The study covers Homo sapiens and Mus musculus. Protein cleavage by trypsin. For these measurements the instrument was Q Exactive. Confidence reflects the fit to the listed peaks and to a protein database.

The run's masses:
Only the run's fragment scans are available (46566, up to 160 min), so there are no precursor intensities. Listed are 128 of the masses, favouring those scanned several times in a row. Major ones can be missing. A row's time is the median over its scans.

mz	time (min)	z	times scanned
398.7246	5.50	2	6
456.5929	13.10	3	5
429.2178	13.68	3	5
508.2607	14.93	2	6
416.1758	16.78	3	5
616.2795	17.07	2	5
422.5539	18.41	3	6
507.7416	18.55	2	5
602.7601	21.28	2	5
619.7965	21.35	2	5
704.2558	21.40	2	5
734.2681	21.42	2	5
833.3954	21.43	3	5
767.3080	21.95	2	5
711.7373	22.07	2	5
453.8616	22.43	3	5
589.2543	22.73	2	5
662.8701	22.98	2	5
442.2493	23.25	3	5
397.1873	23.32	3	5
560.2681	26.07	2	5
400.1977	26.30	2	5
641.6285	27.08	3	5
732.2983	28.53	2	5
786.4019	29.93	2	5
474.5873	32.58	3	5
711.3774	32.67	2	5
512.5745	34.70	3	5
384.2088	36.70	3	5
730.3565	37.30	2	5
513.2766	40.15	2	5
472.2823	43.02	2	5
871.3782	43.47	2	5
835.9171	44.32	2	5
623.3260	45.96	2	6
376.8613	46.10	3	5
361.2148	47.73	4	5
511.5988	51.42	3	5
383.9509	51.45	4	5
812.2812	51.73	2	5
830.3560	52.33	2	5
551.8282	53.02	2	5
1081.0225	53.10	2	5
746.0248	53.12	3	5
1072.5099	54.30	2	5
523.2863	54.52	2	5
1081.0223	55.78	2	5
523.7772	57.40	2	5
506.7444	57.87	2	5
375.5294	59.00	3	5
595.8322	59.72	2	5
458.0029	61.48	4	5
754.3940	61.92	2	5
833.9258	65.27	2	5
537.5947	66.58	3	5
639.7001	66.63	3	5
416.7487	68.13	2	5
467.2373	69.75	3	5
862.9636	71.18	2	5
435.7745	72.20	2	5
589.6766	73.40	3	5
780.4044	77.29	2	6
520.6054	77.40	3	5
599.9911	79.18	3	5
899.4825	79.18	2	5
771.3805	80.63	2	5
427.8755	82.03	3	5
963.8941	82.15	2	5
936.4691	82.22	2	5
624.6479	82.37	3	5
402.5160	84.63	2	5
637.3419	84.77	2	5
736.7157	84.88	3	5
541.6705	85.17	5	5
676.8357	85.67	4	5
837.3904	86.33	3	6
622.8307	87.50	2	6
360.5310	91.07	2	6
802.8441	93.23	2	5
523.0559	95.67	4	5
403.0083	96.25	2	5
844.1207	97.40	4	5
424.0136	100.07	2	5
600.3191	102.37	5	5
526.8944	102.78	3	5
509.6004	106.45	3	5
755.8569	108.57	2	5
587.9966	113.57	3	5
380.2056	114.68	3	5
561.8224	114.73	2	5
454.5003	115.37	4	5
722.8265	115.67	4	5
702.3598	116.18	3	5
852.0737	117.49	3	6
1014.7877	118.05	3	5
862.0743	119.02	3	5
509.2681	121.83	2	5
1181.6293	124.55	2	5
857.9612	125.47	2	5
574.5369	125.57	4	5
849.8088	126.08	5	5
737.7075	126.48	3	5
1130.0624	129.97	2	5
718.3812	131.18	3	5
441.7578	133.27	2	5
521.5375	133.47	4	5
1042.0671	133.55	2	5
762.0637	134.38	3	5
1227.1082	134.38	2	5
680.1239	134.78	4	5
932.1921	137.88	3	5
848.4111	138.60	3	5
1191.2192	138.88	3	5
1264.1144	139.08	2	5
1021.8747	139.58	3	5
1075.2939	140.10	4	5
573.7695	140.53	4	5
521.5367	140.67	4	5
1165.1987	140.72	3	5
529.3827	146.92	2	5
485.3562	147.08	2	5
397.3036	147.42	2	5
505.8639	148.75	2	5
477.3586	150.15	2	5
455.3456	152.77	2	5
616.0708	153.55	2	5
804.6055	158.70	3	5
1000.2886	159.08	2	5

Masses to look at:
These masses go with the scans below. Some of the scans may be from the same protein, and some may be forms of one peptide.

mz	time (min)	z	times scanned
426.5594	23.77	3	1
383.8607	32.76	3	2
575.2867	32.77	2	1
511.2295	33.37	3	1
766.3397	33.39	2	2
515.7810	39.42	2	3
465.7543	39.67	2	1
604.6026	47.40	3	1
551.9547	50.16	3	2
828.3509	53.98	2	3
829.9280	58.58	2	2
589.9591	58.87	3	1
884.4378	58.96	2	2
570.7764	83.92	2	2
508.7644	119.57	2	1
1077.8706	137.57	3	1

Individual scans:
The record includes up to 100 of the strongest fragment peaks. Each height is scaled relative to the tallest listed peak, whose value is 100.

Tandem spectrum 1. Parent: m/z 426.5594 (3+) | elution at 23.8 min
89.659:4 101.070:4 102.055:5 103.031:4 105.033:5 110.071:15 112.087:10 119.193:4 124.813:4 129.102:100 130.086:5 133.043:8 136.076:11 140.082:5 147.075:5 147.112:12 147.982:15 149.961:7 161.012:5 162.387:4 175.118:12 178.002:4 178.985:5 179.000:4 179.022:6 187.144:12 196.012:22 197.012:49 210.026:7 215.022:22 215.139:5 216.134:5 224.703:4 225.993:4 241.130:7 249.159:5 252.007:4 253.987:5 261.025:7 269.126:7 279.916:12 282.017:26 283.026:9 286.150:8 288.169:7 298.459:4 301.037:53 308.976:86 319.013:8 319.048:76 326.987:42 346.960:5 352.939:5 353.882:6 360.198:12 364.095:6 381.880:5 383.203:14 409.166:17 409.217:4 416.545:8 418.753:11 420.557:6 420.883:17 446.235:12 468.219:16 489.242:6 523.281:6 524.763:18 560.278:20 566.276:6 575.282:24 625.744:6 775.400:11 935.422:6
Candidates:
1) KTLC[Carbamidomethyl]SKAENAR (confident)
Source protein: Keratin, type I cuticular Ha5 (KRT35, Q92764, Homo sapiens) (or a close relative), a common contaminant
Assigned peaks: 102.055: imm(E), 112.087: imm(R-17), 133.043: imm(C(cam)), 175.118: y1, 360.198: y3, 420.557: p-18^3+, 420.883: p-17^3+, 468.219: y8^2+, 489.242: y4, 524.763: y9^2+, 560.278: y5, 566.276: y10-18^2+, 575.282: y10^2+, 775.400: y7, 935.422: y8

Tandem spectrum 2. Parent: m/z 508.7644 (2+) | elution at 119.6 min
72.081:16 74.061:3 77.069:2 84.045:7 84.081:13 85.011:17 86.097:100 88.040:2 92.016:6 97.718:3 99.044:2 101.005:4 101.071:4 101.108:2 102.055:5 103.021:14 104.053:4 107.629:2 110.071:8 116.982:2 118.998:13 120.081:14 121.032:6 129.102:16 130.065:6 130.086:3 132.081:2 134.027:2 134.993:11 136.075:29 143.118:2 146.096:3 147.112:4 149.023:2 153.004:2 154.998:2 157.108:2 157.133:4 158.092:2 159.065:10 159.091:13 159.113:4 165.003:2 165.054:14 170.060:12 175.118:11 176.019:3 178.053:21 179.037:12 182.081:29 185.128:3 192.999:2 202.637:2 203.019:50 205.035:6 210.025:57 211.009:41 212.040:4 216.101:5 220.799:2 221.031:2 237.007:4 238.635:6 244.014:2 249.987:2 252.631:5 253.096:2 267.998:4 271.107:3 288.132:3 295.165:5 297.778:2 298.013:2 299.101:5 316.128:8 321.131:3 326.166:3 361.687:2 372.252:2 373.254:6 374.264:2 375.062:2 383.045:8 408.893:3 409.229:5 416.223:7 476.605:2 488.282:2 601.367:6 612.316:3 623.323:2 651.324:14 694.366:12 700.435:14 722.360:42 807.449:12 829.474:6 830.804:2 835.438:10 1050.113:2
Candidates:
1) RYSPFALY (probable)
Source protein: Keratin-associated protein 8-1 (KRTAP8-1, Q8IUC2, Homo sapiens) (or a close relative), a common contaminant
Assigned peaks: 86.097: imm(L/I), 120.081: imm(F), 136.075: imm(Y), 182.081: y1, 252.631: b4^2+, 295.165: y2, 326.166: b5^2+, 361.687: b6^2+, 651.324: b5, 694.366: a6, 722.360: b6, 807.449: a7, 835.438: b7
Another precursor seems to contribute: WEVIDVVR (2+, m/z 508.28): 175.118: y1, 316.128: b2, 373.254: y3, 488.282: y4, 601.367: y5, 700.435: y6, 829.474: y7

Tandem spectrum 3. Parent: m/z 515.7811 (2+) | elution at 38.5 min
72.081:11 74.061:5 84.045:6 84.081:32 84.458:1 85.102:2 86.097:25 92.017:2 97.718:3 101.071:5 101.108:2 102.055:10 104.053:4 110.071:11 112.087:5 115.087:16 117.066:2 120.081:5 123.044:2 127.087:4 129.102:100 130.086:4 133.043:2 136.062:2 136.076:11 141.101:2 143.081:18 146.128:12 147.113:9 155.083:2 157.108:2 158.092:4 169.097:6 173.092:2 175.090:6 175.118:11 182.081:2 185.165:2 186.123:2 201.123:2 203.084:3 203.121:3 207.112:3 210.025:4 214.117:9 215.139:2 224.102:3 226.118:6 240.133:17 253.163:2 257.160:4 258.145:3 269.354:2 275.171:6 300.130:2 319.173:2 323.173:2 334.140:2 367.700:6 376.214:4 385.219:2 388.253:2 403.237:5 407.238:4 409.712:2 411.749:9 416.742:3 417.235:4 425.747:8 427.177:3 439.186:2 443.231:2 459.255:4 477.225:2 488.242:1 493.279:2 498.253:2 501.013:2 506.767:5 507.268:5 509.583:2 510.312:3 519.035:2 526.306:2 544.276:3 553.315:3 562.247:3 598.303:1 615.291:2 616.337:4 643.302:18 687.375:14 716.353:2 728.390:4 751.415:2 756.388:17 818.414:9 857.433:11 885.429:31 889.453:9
Candidates:
1) EIDRELQK (possible)
Assigned peaks: 84.045: imm(E-18), 84.081: imm(K-17), 86.097: imm(L/I), 101.071: imm(Q), 101.108: imm(K), 102.055: a1, 112.087: imm(R-17), 129.102: y1-18, 130.086: y1-17, 147.113: y1, 215.139: a2, 257.160: y2-18, 258.145: y2-17, 275.171: y2, 388.253: y3, 506.767: p-18^2+, 507.268: p-17^2+, 643.302: b5, 728.390: a6, 756.388: b6

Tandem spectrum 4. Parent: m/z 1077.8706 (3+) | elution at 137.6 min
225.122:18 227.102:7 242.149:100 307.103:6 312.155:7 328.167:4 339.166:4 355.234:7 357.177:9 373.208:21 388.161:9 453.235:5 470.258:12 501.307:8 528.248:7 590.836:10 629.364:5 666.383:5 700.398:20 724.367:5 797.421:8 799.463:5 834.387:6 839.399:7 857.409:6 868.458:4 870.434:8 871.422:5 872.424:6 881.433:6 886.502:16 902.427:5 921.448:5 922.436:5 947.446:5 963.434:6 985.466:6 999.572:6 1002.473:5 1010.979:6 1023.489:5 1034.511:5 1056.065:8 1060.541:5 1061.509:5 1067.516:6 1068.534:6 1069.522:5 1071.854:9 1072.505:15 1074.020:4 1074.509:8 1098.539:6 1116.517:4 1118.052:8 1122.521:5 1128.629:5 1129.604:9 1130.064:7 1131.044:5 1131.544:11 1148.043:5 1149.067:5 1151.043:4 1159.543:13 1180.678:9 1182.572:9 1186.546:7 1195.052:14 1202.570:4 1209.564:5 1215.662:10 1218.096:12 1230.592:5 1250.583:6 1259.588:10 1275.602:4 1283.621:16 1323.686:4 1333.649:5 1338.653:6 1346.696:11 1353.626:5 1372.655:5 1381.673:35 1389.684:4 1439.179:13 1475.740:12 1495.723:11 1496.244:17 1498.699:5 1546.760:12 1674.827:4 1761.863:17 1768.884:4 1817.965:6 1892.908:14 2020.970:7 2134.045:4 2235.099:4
Candidates:
1) LQIDPVMAETLQMSQAEMSELSVAQKPEK (confident)
Source protein: Isoform 4 of Zinc finger CCCH domain-containing protein 14 (ZC3H14, Q6PJT7-4, Homo sapiens) (or a close relative)
Assigned peaks: 225.122: b2-17, 227.102: int(PE), 242.149: b2, 312.155: int(DPV), 328.167: int(PVM), 355.234: b3, 357.177: int(QID), 373.208: y3, 453.235: b4-17, 470.258: b4, 501.307: y4, 528.248: int(PVMAE), 629.364: y5, 666.383: b6, 700.398: y6, 797.421: b7, 799.463: y7, 868.458: b8, 872.424: y16-18^2+, 881.433: y16^2+, 886.502: y8, 999.572: y9, 1002.473: y18-17^2+, 1010.979: y18^2+, 1067.516: y19^2+, 1071.854: p-18^3+, 1098.539: b10, 1118.052: y20^2+, 1128.629: y10, 1182.572: y21^2+, 1209.564: y22-17^2+, 1215.662: y11, 1218.096: y22^2+, 1283.621: y23^2+, 1346.696: y12, 1372.655: y25-18^2+, 1381.673: y25^2+, 1439.179: y26^2+, 1475.740: y13, 1495.723: y27^2+, 1546.760: y14, 1674.827: y15, 1761.863: y16, 1892.908: y17, 2020.970: y18, 2134.045: y19, 2235.099: y20

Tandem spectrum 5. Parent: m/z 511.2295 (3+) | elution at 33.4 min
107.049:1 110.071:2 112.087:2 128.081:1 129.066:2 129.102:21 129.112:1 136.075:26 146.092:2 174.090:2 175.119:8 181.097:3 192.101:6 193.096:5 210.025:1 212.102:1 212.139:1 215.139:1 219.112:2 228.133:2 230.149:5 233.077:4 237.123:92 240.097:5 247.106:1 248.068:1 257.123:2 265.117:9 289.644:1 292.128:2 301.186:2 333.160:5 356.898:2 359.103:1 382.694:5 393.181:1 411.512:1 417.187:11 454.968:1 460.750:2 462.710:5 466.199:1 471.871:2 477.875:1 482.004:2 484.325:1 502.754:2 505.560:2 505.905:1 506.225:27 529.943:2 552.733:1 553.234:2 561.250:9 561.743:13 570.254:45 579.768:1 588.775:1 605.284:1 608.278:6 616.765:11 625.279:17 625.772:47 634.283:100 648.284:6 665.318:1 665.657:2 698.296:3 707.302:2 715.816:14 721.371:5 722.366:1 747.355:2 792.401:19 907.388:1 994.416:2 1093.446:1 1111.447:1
Candidates:
1) TYQQSC[Carbamidomethyl]VSSC[Carbamidomethyl]RR (confident)
Source protein: Keratin-associated protein 11-1 (KRTAP11-1, Q8IUC1, Homo sapiens) (or a close relative), a common contaminant
Assigned peaks: 112.087: imm(R-17), 129.112: imm(R), 136.075: imm(Y), 175.119: y1, 237.123: a2, 247.106: b2-18, 248.068: int(SC[Carbamidomethyl]), 257.123: int(QQ), 265.117: b2, 289.644: y4^2+, 292.128: int(YQ), 333.160: y5^2+, 382.694: y6^2+, 393.181: b3, 462.710: y7^2+, 506.225: y8^2+, 561.250: y4-17, 561.743: y9-17^2+, 570.254: y9^2+, 625.279: y10-18^2+, 625.772: y10-17^2+, 634.283: y10^2+, 648.284: y5-17, 665.318: y5, 707.302: y11-17^2+, 715.816: y11^2+, 747.355: y6-17, 907.388: y7-17, 994.416: y8-17

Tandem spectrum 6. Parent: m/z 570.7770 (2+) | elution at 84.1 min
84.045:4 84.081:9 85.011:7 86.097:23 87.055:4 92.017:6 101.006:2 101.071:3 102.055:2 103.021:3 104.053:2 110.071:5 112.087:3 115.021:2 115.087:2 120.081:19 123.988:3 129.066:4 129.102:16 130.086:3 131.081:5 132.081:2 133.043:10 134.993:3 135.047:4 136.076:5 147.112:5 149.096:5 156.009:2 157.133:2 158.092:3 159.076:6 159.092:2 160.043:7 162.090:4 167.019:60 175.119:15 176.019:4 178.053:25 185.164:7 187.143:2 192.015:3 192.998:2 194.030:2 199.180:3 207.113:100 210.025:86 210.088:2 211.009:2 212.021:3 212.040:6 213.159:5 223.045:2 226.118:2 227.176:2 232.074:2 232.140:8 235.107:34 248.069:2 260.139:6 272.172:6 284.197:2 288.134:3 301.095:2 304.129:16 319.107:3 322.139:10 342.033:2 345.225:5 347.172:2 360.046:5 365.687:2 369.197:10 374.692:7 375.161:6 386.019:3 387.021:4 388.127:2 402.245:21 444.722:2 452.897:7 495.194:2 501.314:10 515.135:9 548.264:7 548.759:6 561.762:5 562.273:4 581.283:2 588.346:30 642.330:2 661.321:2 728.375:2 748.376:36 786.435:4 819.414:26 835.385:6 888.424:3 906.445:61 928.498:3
Candidates:
1) SFSAC[Carbamidomethyl]SVGLGR (confident)
Source protein: Keratin, type I cuticular Ha5 (KRT35, Q92764, Homo sapiens) (or a close relative), a common contaminant
Assigned peaks: 86.097: imm(L/I), 112.087: imm(R-17), 120.081: imm(F), 131.081: int(SA-28), 133.043: imm(C(cam)), 158.092: y1-17, 159.076: int(SA), 175.119: y1, 207.113: a2, 232.074: int(AC[Carbamidomethyl]), 232.140: y2, 235.107: b2, 248.069: int(C[Carbamidomethyl]S), 301.095: int(SAC[Carbamidomethyl]-18), 304.129: b3-18, 319.107: int(SAC[Carbamidomethyl]), 322.139: b3, 345.225: y3, 365.687: y7-18^2+, 374.692: y7^2+, 402.245: y4, 444.722: y9-18^2+, 501.314: y5, 588.346: y6, 748.376: y7, 819.414: y8, 906.445: y9

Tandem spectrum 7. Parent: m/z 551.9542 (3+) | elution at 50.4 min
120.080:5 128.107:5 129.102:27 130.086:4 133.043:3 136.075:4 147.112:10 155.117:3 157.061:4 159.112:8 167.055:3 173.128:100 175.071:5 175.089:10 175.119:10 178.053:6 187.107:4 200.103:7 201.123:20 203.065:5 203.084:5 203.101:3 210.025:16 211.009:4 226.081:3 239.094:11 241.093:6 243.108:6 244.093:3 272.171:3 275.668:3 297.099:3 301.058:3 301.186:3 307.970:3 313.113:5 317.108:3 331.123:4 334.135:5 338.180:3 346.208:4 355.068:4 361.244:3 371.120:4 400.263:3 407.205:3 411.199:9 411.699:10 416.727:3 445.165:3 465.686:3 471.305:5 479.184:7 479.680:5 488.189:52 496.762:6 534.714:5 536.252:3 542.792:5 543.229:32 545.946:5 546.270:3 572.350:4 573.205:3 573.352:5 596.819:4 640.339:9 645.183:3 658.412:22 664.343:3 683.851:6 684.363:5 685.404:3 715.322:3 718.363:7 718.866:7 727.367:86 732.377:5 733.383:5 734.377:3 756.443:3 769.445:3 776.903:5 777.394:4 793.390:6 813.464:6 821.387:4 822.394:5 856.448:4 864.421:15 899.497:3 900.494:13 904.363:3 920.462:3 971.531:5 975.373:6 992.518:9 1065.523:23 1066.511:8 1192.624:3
Candidates:
1) TVSSSSLKAEKETMR (confident)
Source protein: CWF19-like protein 2 (CWF19L2, Q2TBE0, Homo sapiens)
Assigned peaks: 173.128: a2, 175.119: y1, 201.123: b2, 407.205: y3, 496.762: y8^2+, 536.252: y4, 545.946: p-18^3+, 596.819: y10^2+, 640.339: y11^2+, 664.343: y5, 683.851: y12^2+, 718.363: y13-18^2+, 718.866: y13-18^2+ isotope, 727.367: y13^2+, 776.903: y14^2+, 793.390: y6, 864.421: y7, 992.518: y8, 1192.624: y10

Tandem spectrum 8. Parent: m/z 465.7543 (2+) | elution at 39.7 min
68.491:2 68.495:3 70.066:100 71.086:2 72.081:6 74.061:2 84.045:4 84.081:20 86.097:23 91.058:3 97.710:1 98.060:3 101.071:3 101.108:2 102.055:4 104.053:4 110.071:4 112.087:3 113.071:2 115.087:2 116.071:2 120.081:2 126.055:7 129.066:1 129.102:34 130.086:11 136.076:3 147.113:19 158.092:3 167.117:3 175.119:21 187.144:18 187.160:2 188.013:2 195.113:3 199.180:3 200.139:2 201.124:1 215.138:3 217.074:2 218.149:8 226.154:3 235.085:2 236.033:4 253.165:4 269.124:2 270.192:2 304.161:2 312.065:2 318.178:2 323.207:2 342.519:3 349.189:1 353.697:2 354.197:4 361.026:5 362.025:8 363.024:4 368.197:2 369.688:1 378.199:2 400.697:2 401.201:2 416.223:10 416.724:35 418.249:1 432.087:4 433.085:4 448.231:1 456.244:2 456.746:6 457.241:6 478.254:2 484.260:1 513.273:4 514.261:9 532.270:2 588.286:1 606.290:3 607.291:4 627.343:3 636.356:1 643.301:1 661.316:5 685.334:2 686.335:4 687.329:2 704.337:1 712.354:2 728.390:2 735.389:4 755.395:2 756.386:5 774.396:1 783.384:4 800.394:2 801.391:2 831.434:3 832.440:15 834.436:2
Candidates:
1) LREDLER (possible)
Assigned peaks: 84.045: imm(E-18), 86.097: imm(L/I), 102.055: imm(E), 112.087: imm(R-17), 158.092: y1-17, 175.119: y1, 253.165: b2-17, 270.192: b2, 304.161: y2, 369.688: b6-18^2+, 400.697: y6-17^2+, 456.746: p-18^2+, 457.241: p-17^2+, 514.261: b4, 532.270: y4, 627.343: b5, 643.301: y5-18, 661.316: y5, 728.390: a6, 756.386: b6, 800.394: y6-17

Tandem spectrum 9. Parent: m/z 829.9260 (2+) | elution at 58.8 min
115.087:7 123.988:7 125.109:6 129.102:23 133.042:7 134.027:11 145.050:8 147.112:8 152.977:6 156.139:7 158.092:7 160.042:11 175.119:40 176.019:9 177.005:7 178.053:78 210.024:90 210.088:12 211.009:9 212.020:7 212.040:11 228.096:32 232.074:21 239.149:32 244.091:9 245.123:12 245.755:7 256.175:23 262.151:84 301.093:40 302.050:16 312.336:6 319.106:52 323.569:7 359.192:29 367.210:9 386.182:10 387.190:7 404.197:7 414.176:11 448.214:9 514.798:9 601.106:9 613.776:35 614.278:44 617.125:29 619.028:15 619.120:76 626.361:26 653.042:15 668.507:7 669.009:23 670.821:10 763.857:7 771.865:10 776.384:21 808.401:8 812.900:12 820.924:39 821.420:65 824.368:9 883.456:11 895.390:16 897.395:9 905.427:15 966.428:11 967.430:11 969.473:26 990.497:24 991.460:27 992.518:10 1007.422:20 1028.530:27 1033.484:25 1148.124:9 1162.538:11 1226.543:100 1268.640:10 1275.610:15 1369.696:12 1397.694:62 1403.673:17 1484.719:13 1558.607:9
Candidates:
1) VRQLEQENASLESR (confident)
Source protein: Keratin, type I cuticular Ha5 (KRT35, Q92764, Homo sapiens) (or a close relative), a common contaminant
Assigned peaks: 158.092: y1-17, 175.119: y1, 239.149: b2-17, 245.123: y2-17, 256.175: b2, 262.151: y2, 367.210: b3-17, 626.361: b5, 771.865: y13-17^2+, 776.384: y7, 820.924: p-18^2+, 821.420: p-17^2+, 883.456: b7, 905.427: y8, 1033.484: y9, 1162.538: y10, 1268.640: b11, 1275.610: y11, 1369.696: a12, 1397.694: b12, 1403.673: y12, 1484.719: b13

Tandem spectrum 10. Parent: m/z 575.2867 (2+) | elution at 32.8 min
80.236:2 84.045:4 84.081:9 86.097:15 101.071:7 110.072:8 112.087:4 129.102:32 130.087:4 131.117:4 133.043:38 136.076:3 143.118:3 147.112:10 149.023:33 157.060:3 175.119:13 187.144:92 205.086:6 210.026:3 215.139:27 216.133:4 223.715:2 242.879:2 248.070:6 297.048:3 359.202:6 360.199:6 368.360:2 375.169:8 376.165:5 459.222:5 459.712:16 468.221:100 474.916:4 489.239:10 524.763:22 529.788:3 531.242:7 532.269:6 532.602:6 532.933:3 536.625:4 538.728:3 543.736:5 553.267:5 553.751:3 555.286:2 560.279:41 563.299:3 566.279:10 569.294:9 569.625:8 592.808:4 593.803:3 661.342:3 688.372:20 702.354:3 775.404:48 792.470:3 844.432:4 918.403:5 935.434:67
Relative to scan 1, this peptide measures about 128.10 Da lighter. Recurring here: that scan's y1, y3, y4, y5, y7, y8, y8^2+ and y9^2+.
Candidates:
1) TLC[Carbamidomethyl]SKAENAR (confident)
Source protein: Keratin, type I cuticular Ha5 (KRT35, Q92764, Homo sapiens) (or a close relative), a common contaminant
Assigned peaks: 84.045: imm(E-18), 84.081: imm(K-17), 86.097: imm(L/I), 112.087: imm(R-17), 133.043: imm(C(cam)), 175.119: y1, 187.144: a2, 215.139: b2, 216.133: int(SK), 248.070: int(C[Carbamidomethyl]S), 360.199: y3, 375.169: b3, 376.165: int(C[Carbamidomethyl]SK), 459.712: y8-17^2+, 468.221: y8^2+, 489.239: y4, 524.763: y9^2+, 560.279: y5, 566.279: p-18^2+, 688.372: y6, 775.404: y7, 918.403: y8-17, 935.434: y8

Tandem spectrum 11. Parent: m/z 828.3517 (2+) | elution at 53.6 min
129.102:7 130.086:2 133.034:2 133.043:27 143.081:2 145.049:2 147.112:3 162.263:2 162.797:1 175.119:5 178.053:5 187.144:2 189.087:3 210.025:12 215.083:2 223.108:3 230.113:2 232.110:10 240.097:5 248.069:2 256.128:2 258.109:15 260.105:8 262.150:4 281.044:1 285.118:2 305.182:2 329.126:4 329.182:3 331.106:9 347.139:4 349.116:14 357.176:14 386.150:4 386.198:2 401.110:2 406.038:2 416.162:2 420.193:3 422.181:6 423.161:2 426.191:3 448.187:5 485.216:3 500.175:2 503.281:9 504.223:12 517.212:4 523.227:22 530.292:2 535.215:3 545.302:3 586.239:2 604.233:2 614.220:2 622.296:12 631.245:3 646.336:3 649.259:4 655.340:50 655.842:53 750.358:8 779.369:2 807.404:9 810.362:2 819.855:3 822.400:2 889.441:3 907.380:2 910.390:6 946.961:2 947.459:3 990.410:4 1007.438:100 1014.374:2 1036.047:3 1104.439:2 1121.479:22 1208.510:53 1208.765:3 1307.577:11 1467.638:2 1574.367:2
Candidates:
1) TSC[Carbamidomethyl]VSNPC[Carbamidomethyl]QVTC[Carbamidomethyl]SR (confident)
Source protein: Keratin-associated protein 11-1 (KRTAP11-1, Q8IUC1, Homo sapiens) (or a close relative), a common contaminant
Assigned peaks: 133.043: imm(C(cam)), 175.119: y1, 189.087: b2, 232.110: int(C[Carbamidomethyl]V-28), 248.069: int(SC[Carbamidomethyl]), 260.105: int(C[Carbamidomethyl]V), 262.150: y2, 329.126: int(SC[Carbamidomethyl]V-18), 329.182: int(QVT), 331.106: b3-18, 347.139: int(SC[Carbamidomethyl]V), 349.116: b3, 386.150: int(PC[Carbamidomethyl]Q), 420.193: a4, 422.181: y3, 448.187: b4, 485.216: int(PC[Carbamidomethyl]QV), 504.223: y8^2+, 517.212: b5-18, 523.227: y4, 535.215: b5, 622.296: y5, 631.245: b6-18, 649.259: b6, 750.358: y6, 910.390: y7, 990.410: y8-17, 1007.438: y8, 1121.479: y9, 1208.510: y10, 1307.577: y11

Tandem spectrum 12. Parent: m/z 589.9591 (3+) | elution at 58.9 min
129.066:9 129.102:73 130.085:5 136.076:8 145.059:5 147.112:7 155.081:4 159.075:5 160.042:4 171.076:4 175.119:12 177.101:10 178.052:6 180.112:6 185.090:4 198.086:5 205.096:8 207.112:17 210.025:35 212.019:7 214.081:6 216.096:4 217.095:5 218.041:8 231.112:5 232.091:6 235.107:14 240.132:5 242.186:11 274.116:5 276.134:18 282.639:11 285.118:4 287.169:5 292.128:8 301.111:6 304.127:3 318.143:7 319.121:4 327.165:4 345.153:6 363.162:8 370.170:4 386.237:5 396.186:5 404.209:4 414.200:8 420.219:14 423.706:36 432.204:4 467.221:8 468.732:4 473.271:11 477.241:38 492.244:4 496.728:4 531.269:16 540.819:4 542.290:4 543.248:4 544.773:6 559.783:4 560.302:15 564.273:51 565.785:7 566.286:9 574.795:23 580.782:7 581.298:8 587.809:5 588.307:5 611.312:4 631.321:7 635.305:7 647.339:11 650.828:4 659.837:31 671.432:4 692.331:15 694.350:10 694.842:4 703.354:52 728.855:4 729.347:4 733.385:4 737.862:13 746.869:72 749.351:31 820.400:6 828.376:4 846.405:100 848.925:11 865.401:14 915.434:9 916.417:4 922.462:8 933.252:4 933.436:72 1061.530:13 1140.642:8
Candidates:
1) AGFSSGSLKSPGGASGGSTR (confident)
Source protein: Keratin, type I cuticular Ha5 (KRT35, Q92764, Homo sapiens) (or a close relative), a common contaminant
Assigned peaks: 129.066: b2, 145.059: int(SG), 155.081: int(PG), 159.075: int(AS), 175.119: y1, 177.101: int(GF-28), 185.090: int(SP), 198.086: int(GAS-18), 205.096: int(GF), 207.112: int(FS-28), 214.081: int(SSG-18), 216.096: int(GAS), 217.095: int(FS-18), 232.091: int(SSG), 235.107: int(FS), 242.186: int(LK), 274.116: int(GFS-18), 276.134: b3, 282.639: y6^2+, 292.128: int(GFS), 345.153: b4-18, 363.162: b4, 370.170: int(PGGAS), 386.237: int(GSLK), 420.219: y4, 423.706: y10^2+, 467.221: y11^2+, 477.241: y5, 531.269: y12^2+, 564.273: y6, 587.809: y13^2+, 588.307: y13^2+ isotope, 631.321: y14^2+, 635.305: y7, 650.828: y15-18^2+, 659.837: y15^2+, 692.331: y8, 694.350: y16-18^2+, 694.842: y16-17^2+, 703.354: y16^2+, 749.351: y9, 820.400: y18^2+, 846.405: y10, 915.434: y11-18, 916.417: y11-17, 922.462: b10, 933.436: y11, 1061.530: y12

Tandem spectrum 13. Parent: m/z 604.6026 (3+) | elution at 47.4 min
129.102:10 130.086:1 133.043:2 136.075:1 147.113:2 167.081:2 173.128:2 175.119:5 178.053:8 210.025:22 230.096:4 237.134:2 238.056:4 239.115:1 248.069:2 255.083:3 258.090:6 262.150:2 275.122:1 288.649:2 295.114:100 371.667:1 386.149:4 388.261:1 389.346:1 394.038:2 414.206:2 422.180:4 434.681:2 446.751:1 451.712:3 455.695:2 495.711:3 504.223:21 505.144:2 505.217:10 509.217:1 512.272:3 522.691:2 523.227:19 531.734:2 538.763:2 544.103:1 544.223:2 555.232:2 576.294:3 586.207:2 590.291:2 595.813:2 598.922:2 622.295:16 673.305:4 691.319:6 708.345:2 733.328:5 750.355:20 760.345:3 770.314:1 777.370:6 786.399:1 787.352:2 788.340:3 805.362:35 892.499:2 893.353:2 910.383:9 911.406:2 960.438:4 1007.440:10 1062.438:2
Against scan 11, the neutral mass is about 156.10 Da heavier. The peaks in common include scan 11's y2, y3, y4, y5, y6, y7, y8 and y8^2+. Moved by the same mass: that scan's b3 to 505.217 (b4 here), b5 to 691.319 (b6 here), b6 to 805.362 (b7 here).
Candidates:
1) RTSC[Carbamidomethyl]VSNPC[Carbamidomethyl]QVTC[Carbamidomethyl]SR (confident)
Source protein: Keratin-associated protein 11-1 (KRTAP11-1, Q8IUC1, Homo sapiens) (or a close relative), a common contaminant
Assigned peaks: 133.043: imm(C(cam)), 175.119: y1, 230.096: int(PC[Carbamidomethyl]-28), 248.069: int(SC[Carbamidomethyl]), 258.090: int(PC[Carbamidomethyl]), 262.150: y2, 386.149: int(PC[Carbamidomethyl]Q), 422.180: y3, 451.712: b8^2+, 455.695: y7^2+, 495.711: y8-17^2+, 504.223: y8^2+, 505.217: b4, 523.227: y4, 598.922: p-17^3+, 622.295: y5, 673.305: b6-18, 691.319: b6, 733.328: y6-17, 750.355: y6, 777.370: a7, 787.352: b7-18, 788.340: b7-17, 805.362: b7, 893.353: y7-17, 910.383: y7, 1007.440: y8, 1062.438: b9

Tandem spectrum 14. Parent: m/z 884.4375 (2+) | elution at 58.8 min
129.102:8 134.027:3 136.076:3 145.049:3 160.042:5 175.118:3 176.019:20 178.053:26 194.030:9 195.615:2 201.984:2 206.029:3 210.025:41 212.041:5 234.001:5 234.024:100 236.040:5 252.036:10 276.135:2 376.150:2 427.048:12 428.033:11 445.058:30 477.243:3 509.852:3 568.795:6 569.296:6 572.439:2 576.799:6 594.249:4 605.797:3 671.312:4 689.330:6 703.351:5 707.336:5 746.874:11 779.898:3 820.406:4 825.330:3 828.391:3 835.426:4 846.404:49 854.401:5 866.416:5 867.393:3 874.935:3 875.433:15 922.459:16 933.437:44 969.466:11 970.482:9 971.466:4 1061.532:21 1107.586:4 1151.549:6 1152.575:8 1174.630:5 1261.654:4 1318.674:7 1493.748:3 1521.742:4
Same neutral mass as scan 12, at another charge and at about the same time. Recurring here: scan 12's b3, b10, y1, y5, y10, y11, y12 and y18^2+.
Candidates:
1) AGFSSGSLKSPGGASGGSTR (confident)
Source protein: Keratin, type I cuticular Ha5 (KRT35, Q92764, Homo sapiens) (or a close relative), a common contaminant
Assigned peaks: 175.118: y1, 276.135: b3, 477.243: y5, 594.249: b7, 689.330: b8-18, 703.351: b17^2+, 707.336: b8, 746.874: y17^2+, 820.406: y18^2+, 828.391: y10-18, 835.426: b9, 846.404: y10, 875.433: p-18^2+, 922.459: b10, 933.437: y11, 1061.532: y12, 1174.630: y13, 1261.654: y14, 1318.674: y15

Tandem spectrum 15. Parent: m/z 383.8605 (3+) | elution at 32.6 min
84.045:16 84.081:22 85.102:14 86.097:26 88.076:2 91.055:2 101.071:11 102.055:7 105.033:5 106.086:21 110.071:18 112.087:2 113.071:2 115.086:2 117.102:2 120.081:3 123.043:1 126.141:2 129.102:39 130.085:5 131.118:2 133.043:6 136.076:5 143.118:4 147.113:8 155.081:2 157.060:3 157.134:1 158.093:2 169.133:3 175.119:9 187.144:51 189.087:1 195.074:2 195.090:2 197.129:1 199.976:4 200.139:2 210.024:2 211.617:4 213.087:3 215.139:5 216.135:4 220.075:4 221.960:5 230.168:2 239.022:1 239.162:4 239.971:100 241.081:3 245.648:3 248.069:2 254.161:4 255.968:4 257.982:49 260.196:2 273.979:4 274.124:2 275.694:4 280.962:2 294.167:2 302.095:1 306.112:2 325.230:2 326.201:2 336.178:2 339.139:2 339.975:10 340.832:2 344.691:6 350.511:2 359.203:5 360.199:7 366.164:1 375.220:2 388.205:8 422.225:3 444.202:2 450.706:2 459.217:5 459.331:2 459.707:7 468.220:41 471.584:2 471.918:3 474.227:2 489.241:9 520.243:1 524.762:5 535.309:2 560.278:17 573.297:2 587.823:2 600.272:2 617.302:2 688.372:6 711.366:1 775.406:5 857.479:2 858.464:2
Same neutral mass as scan 10, in a different charge state and at about the same time. The peaks in common include that scan's y1, y3, y4, y5, y6, y7, y8^2+ and y9^2+.
Candidates:
1) TLC[Carbamidomethyl]SKAENAR (confident)
Source protein: Keratin, type I cuticular Ha5 (KRT35, Q92764, Homo sapiens) (or a close relative), a common contaminant
Assigned peaks: 84.045: imm(E-18), 84.081: imm(K-17), 86.097: imm(L/I), 102.055: imm(E), 112.087: imm(R-17), 133.043: imm(C(cam)), 158.093: y1-17, 175.119: y1, 187.144: a2, 197.129: b2-18, 215.139: b2, 336.178: y6-17^2+, 344.691: y6^2+, 360.199: y3, 388.205: y7^2+, 444.202: b8-17^2+, 459.217: y8-18^2+, 459.707: y8-17^2+, 468.220: y8^2+, 489.241: y4, 524.762: y9^2+, 560.278: y5, 688.372: y6, 775.406: y7

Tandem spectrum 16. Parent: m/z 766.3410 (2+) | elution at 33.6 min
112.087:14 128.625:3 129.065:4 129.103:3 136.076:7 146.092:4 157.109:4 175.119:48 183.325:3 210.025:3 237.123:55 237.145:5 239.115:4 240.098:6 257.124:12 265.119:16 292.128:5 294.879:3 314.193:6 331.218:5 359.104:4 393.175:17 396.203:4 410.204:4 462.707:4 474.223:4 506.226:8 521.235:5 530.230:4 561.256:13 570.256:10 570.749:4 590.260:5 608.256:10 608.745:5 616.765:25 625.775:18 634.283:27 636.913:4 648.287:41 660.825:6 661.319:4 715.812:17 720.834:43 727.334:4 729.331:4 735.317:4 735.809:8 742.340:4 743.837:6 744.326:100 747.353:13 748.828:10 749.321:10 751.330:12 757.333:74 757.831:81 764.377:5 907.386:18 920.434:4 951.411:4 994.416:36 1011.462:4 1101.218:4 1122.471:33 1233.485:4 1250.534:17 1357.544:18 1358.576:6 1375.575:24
Same neutral mass as scan 5, at another charge and at about the same time. Shared peaks include scan 5's b2, b3, y1, y7^2+, y8^2+, y9^2+, y10^2+ and y11^2+.
Candidates:
1) TYQQSC[Carbamidomethyl]VSSC[Carbamidomethyl]RR (confident)
Source protein: Keratin-associated protein 11-1 (KRTAP11-1, Q8IUC1, Homo sapiens) (or a close relative), a common contaminant
Assigned peaks: 112.087: imm(R-17), 136.076: imm(Y), 157.109: y1-18, 175.119: y1, 237.123: a2, 257.124: int(QQ), 265.119: b2, 292.128: int(YQ), 314.193: y2-17, 331.218: y2, 393.175: b3, 462.707: y7^2+, 474.223: y3-17, 506.226: y8^2+, 521.235: b4, 561.256: y4-17, 570.256: y9^2+, 590.260: b5-18, 608.256: b5, 625.775: y10-17^2+, 634.283: y10^2+, 648.287: y5-17, 715.812: y11^2+, 747.353: y6-17, 757.333: p-18^2+, 757.831: p-17^2+, 764.377: y6, 907.386: y7-17, 994.416: y8-17, 1011.462: y8, 1122.471: y9-17, 1250.534: y10-17, 1357.544: b11

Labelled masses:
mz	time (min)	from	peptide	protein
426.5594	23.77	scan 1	KTLC[Carbamidomethyl]SKAENAR	KRT35 of Homo sapiens (or a close relative), a contaminant
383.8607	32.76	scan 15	TLC[Carbamidomethyl]SKAENAR	KRT35 of Homo sapiens (or a close relative), a contaminant
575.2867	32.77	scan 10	TLC[Carbamidomethyl]SKAENAR	KRT35 of Homo sapiens (or a close relative), a contaminant
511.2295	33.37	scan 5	TYQQSC[Carbamidomethyl]VSSC[Carbamidomethyl]RR	KRTAP11-1 of Homo sapiens (or a close relative), a contaminant
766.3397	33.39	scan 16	TYQQSC[Carbamidomethyl]VSSC[Carbamidomethyl]RR	KRTAP11-1 of Homo sapiens (or a close relative), a contaminant
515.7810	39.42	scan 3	EIDRELQK (uncertain)	-
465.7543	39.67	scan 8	LREDLER (uncertain)	-
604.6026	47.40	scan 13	RTSC[Carbamidomethyl]VSNPC[Carbamidomethyl]QVTC[Carbamidomethyl]SR	KRTAP11-1 of Homo sapiens (or a close relative), a contaminant
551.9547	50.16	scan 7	TVSSSSLKAEKETMR	CWF19L2
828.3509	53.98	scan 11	TSC[Carbamidomethyl]VSNPC[Carbamidomethyl]QVTC[Carbamidomethyl]SR	KRTAP11-1 of Homo sapiens (or a close relative), a contaminant
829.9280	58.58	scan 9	VRQLEQENASLESR	KRT35 of Homo sapiens (or a close relative), a contaminant
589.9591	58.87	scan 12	AGFSSGSLKSPGGASGGSTR	KRT35 of Homo sapiens (or a close relative), a contaminant
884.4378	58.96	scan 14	AGFSSGSLKSPGGASGGSTR	KRT35 of Homo sapiens (or a close relative), a contaminant
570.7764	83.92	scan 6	SFSAC[Carbamidomethyl]SVGLGR	KRT35 of Homo sapiens (or a close relative), a contaminant
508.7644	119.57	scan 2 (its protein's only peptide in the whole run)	RYSPFALY	KRTAP8-1 of Homo sapiens (or a close relative), a contaminant (rests on one peptide)
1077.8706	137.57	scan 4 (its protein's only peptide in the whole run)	LQIDPVMAETLQMSQAEMSELSVAQKPEK	ZC3H14 (or a close relative) (rests on one peptide)

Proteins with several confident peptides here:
- Scans 1, 6, 9, 10, 12, 14 and 15: 5 peptides of Keratin, type I cuticular Ha5 (KRT35, Q92764, Homo sapiens), a common contaminant. These scans cover residues 8-27, 48-58, 115-128 and 157-167 of its 455 residues.
- Scans 5, 11, 13 and 16: 3 peptides of Keratin-associated protein 11-1 (KRTAP11-1, Q8IUC1, Homo sapiens), a common contaminant. These scans cover residues 73-87 and 150-161 of its 163 residues.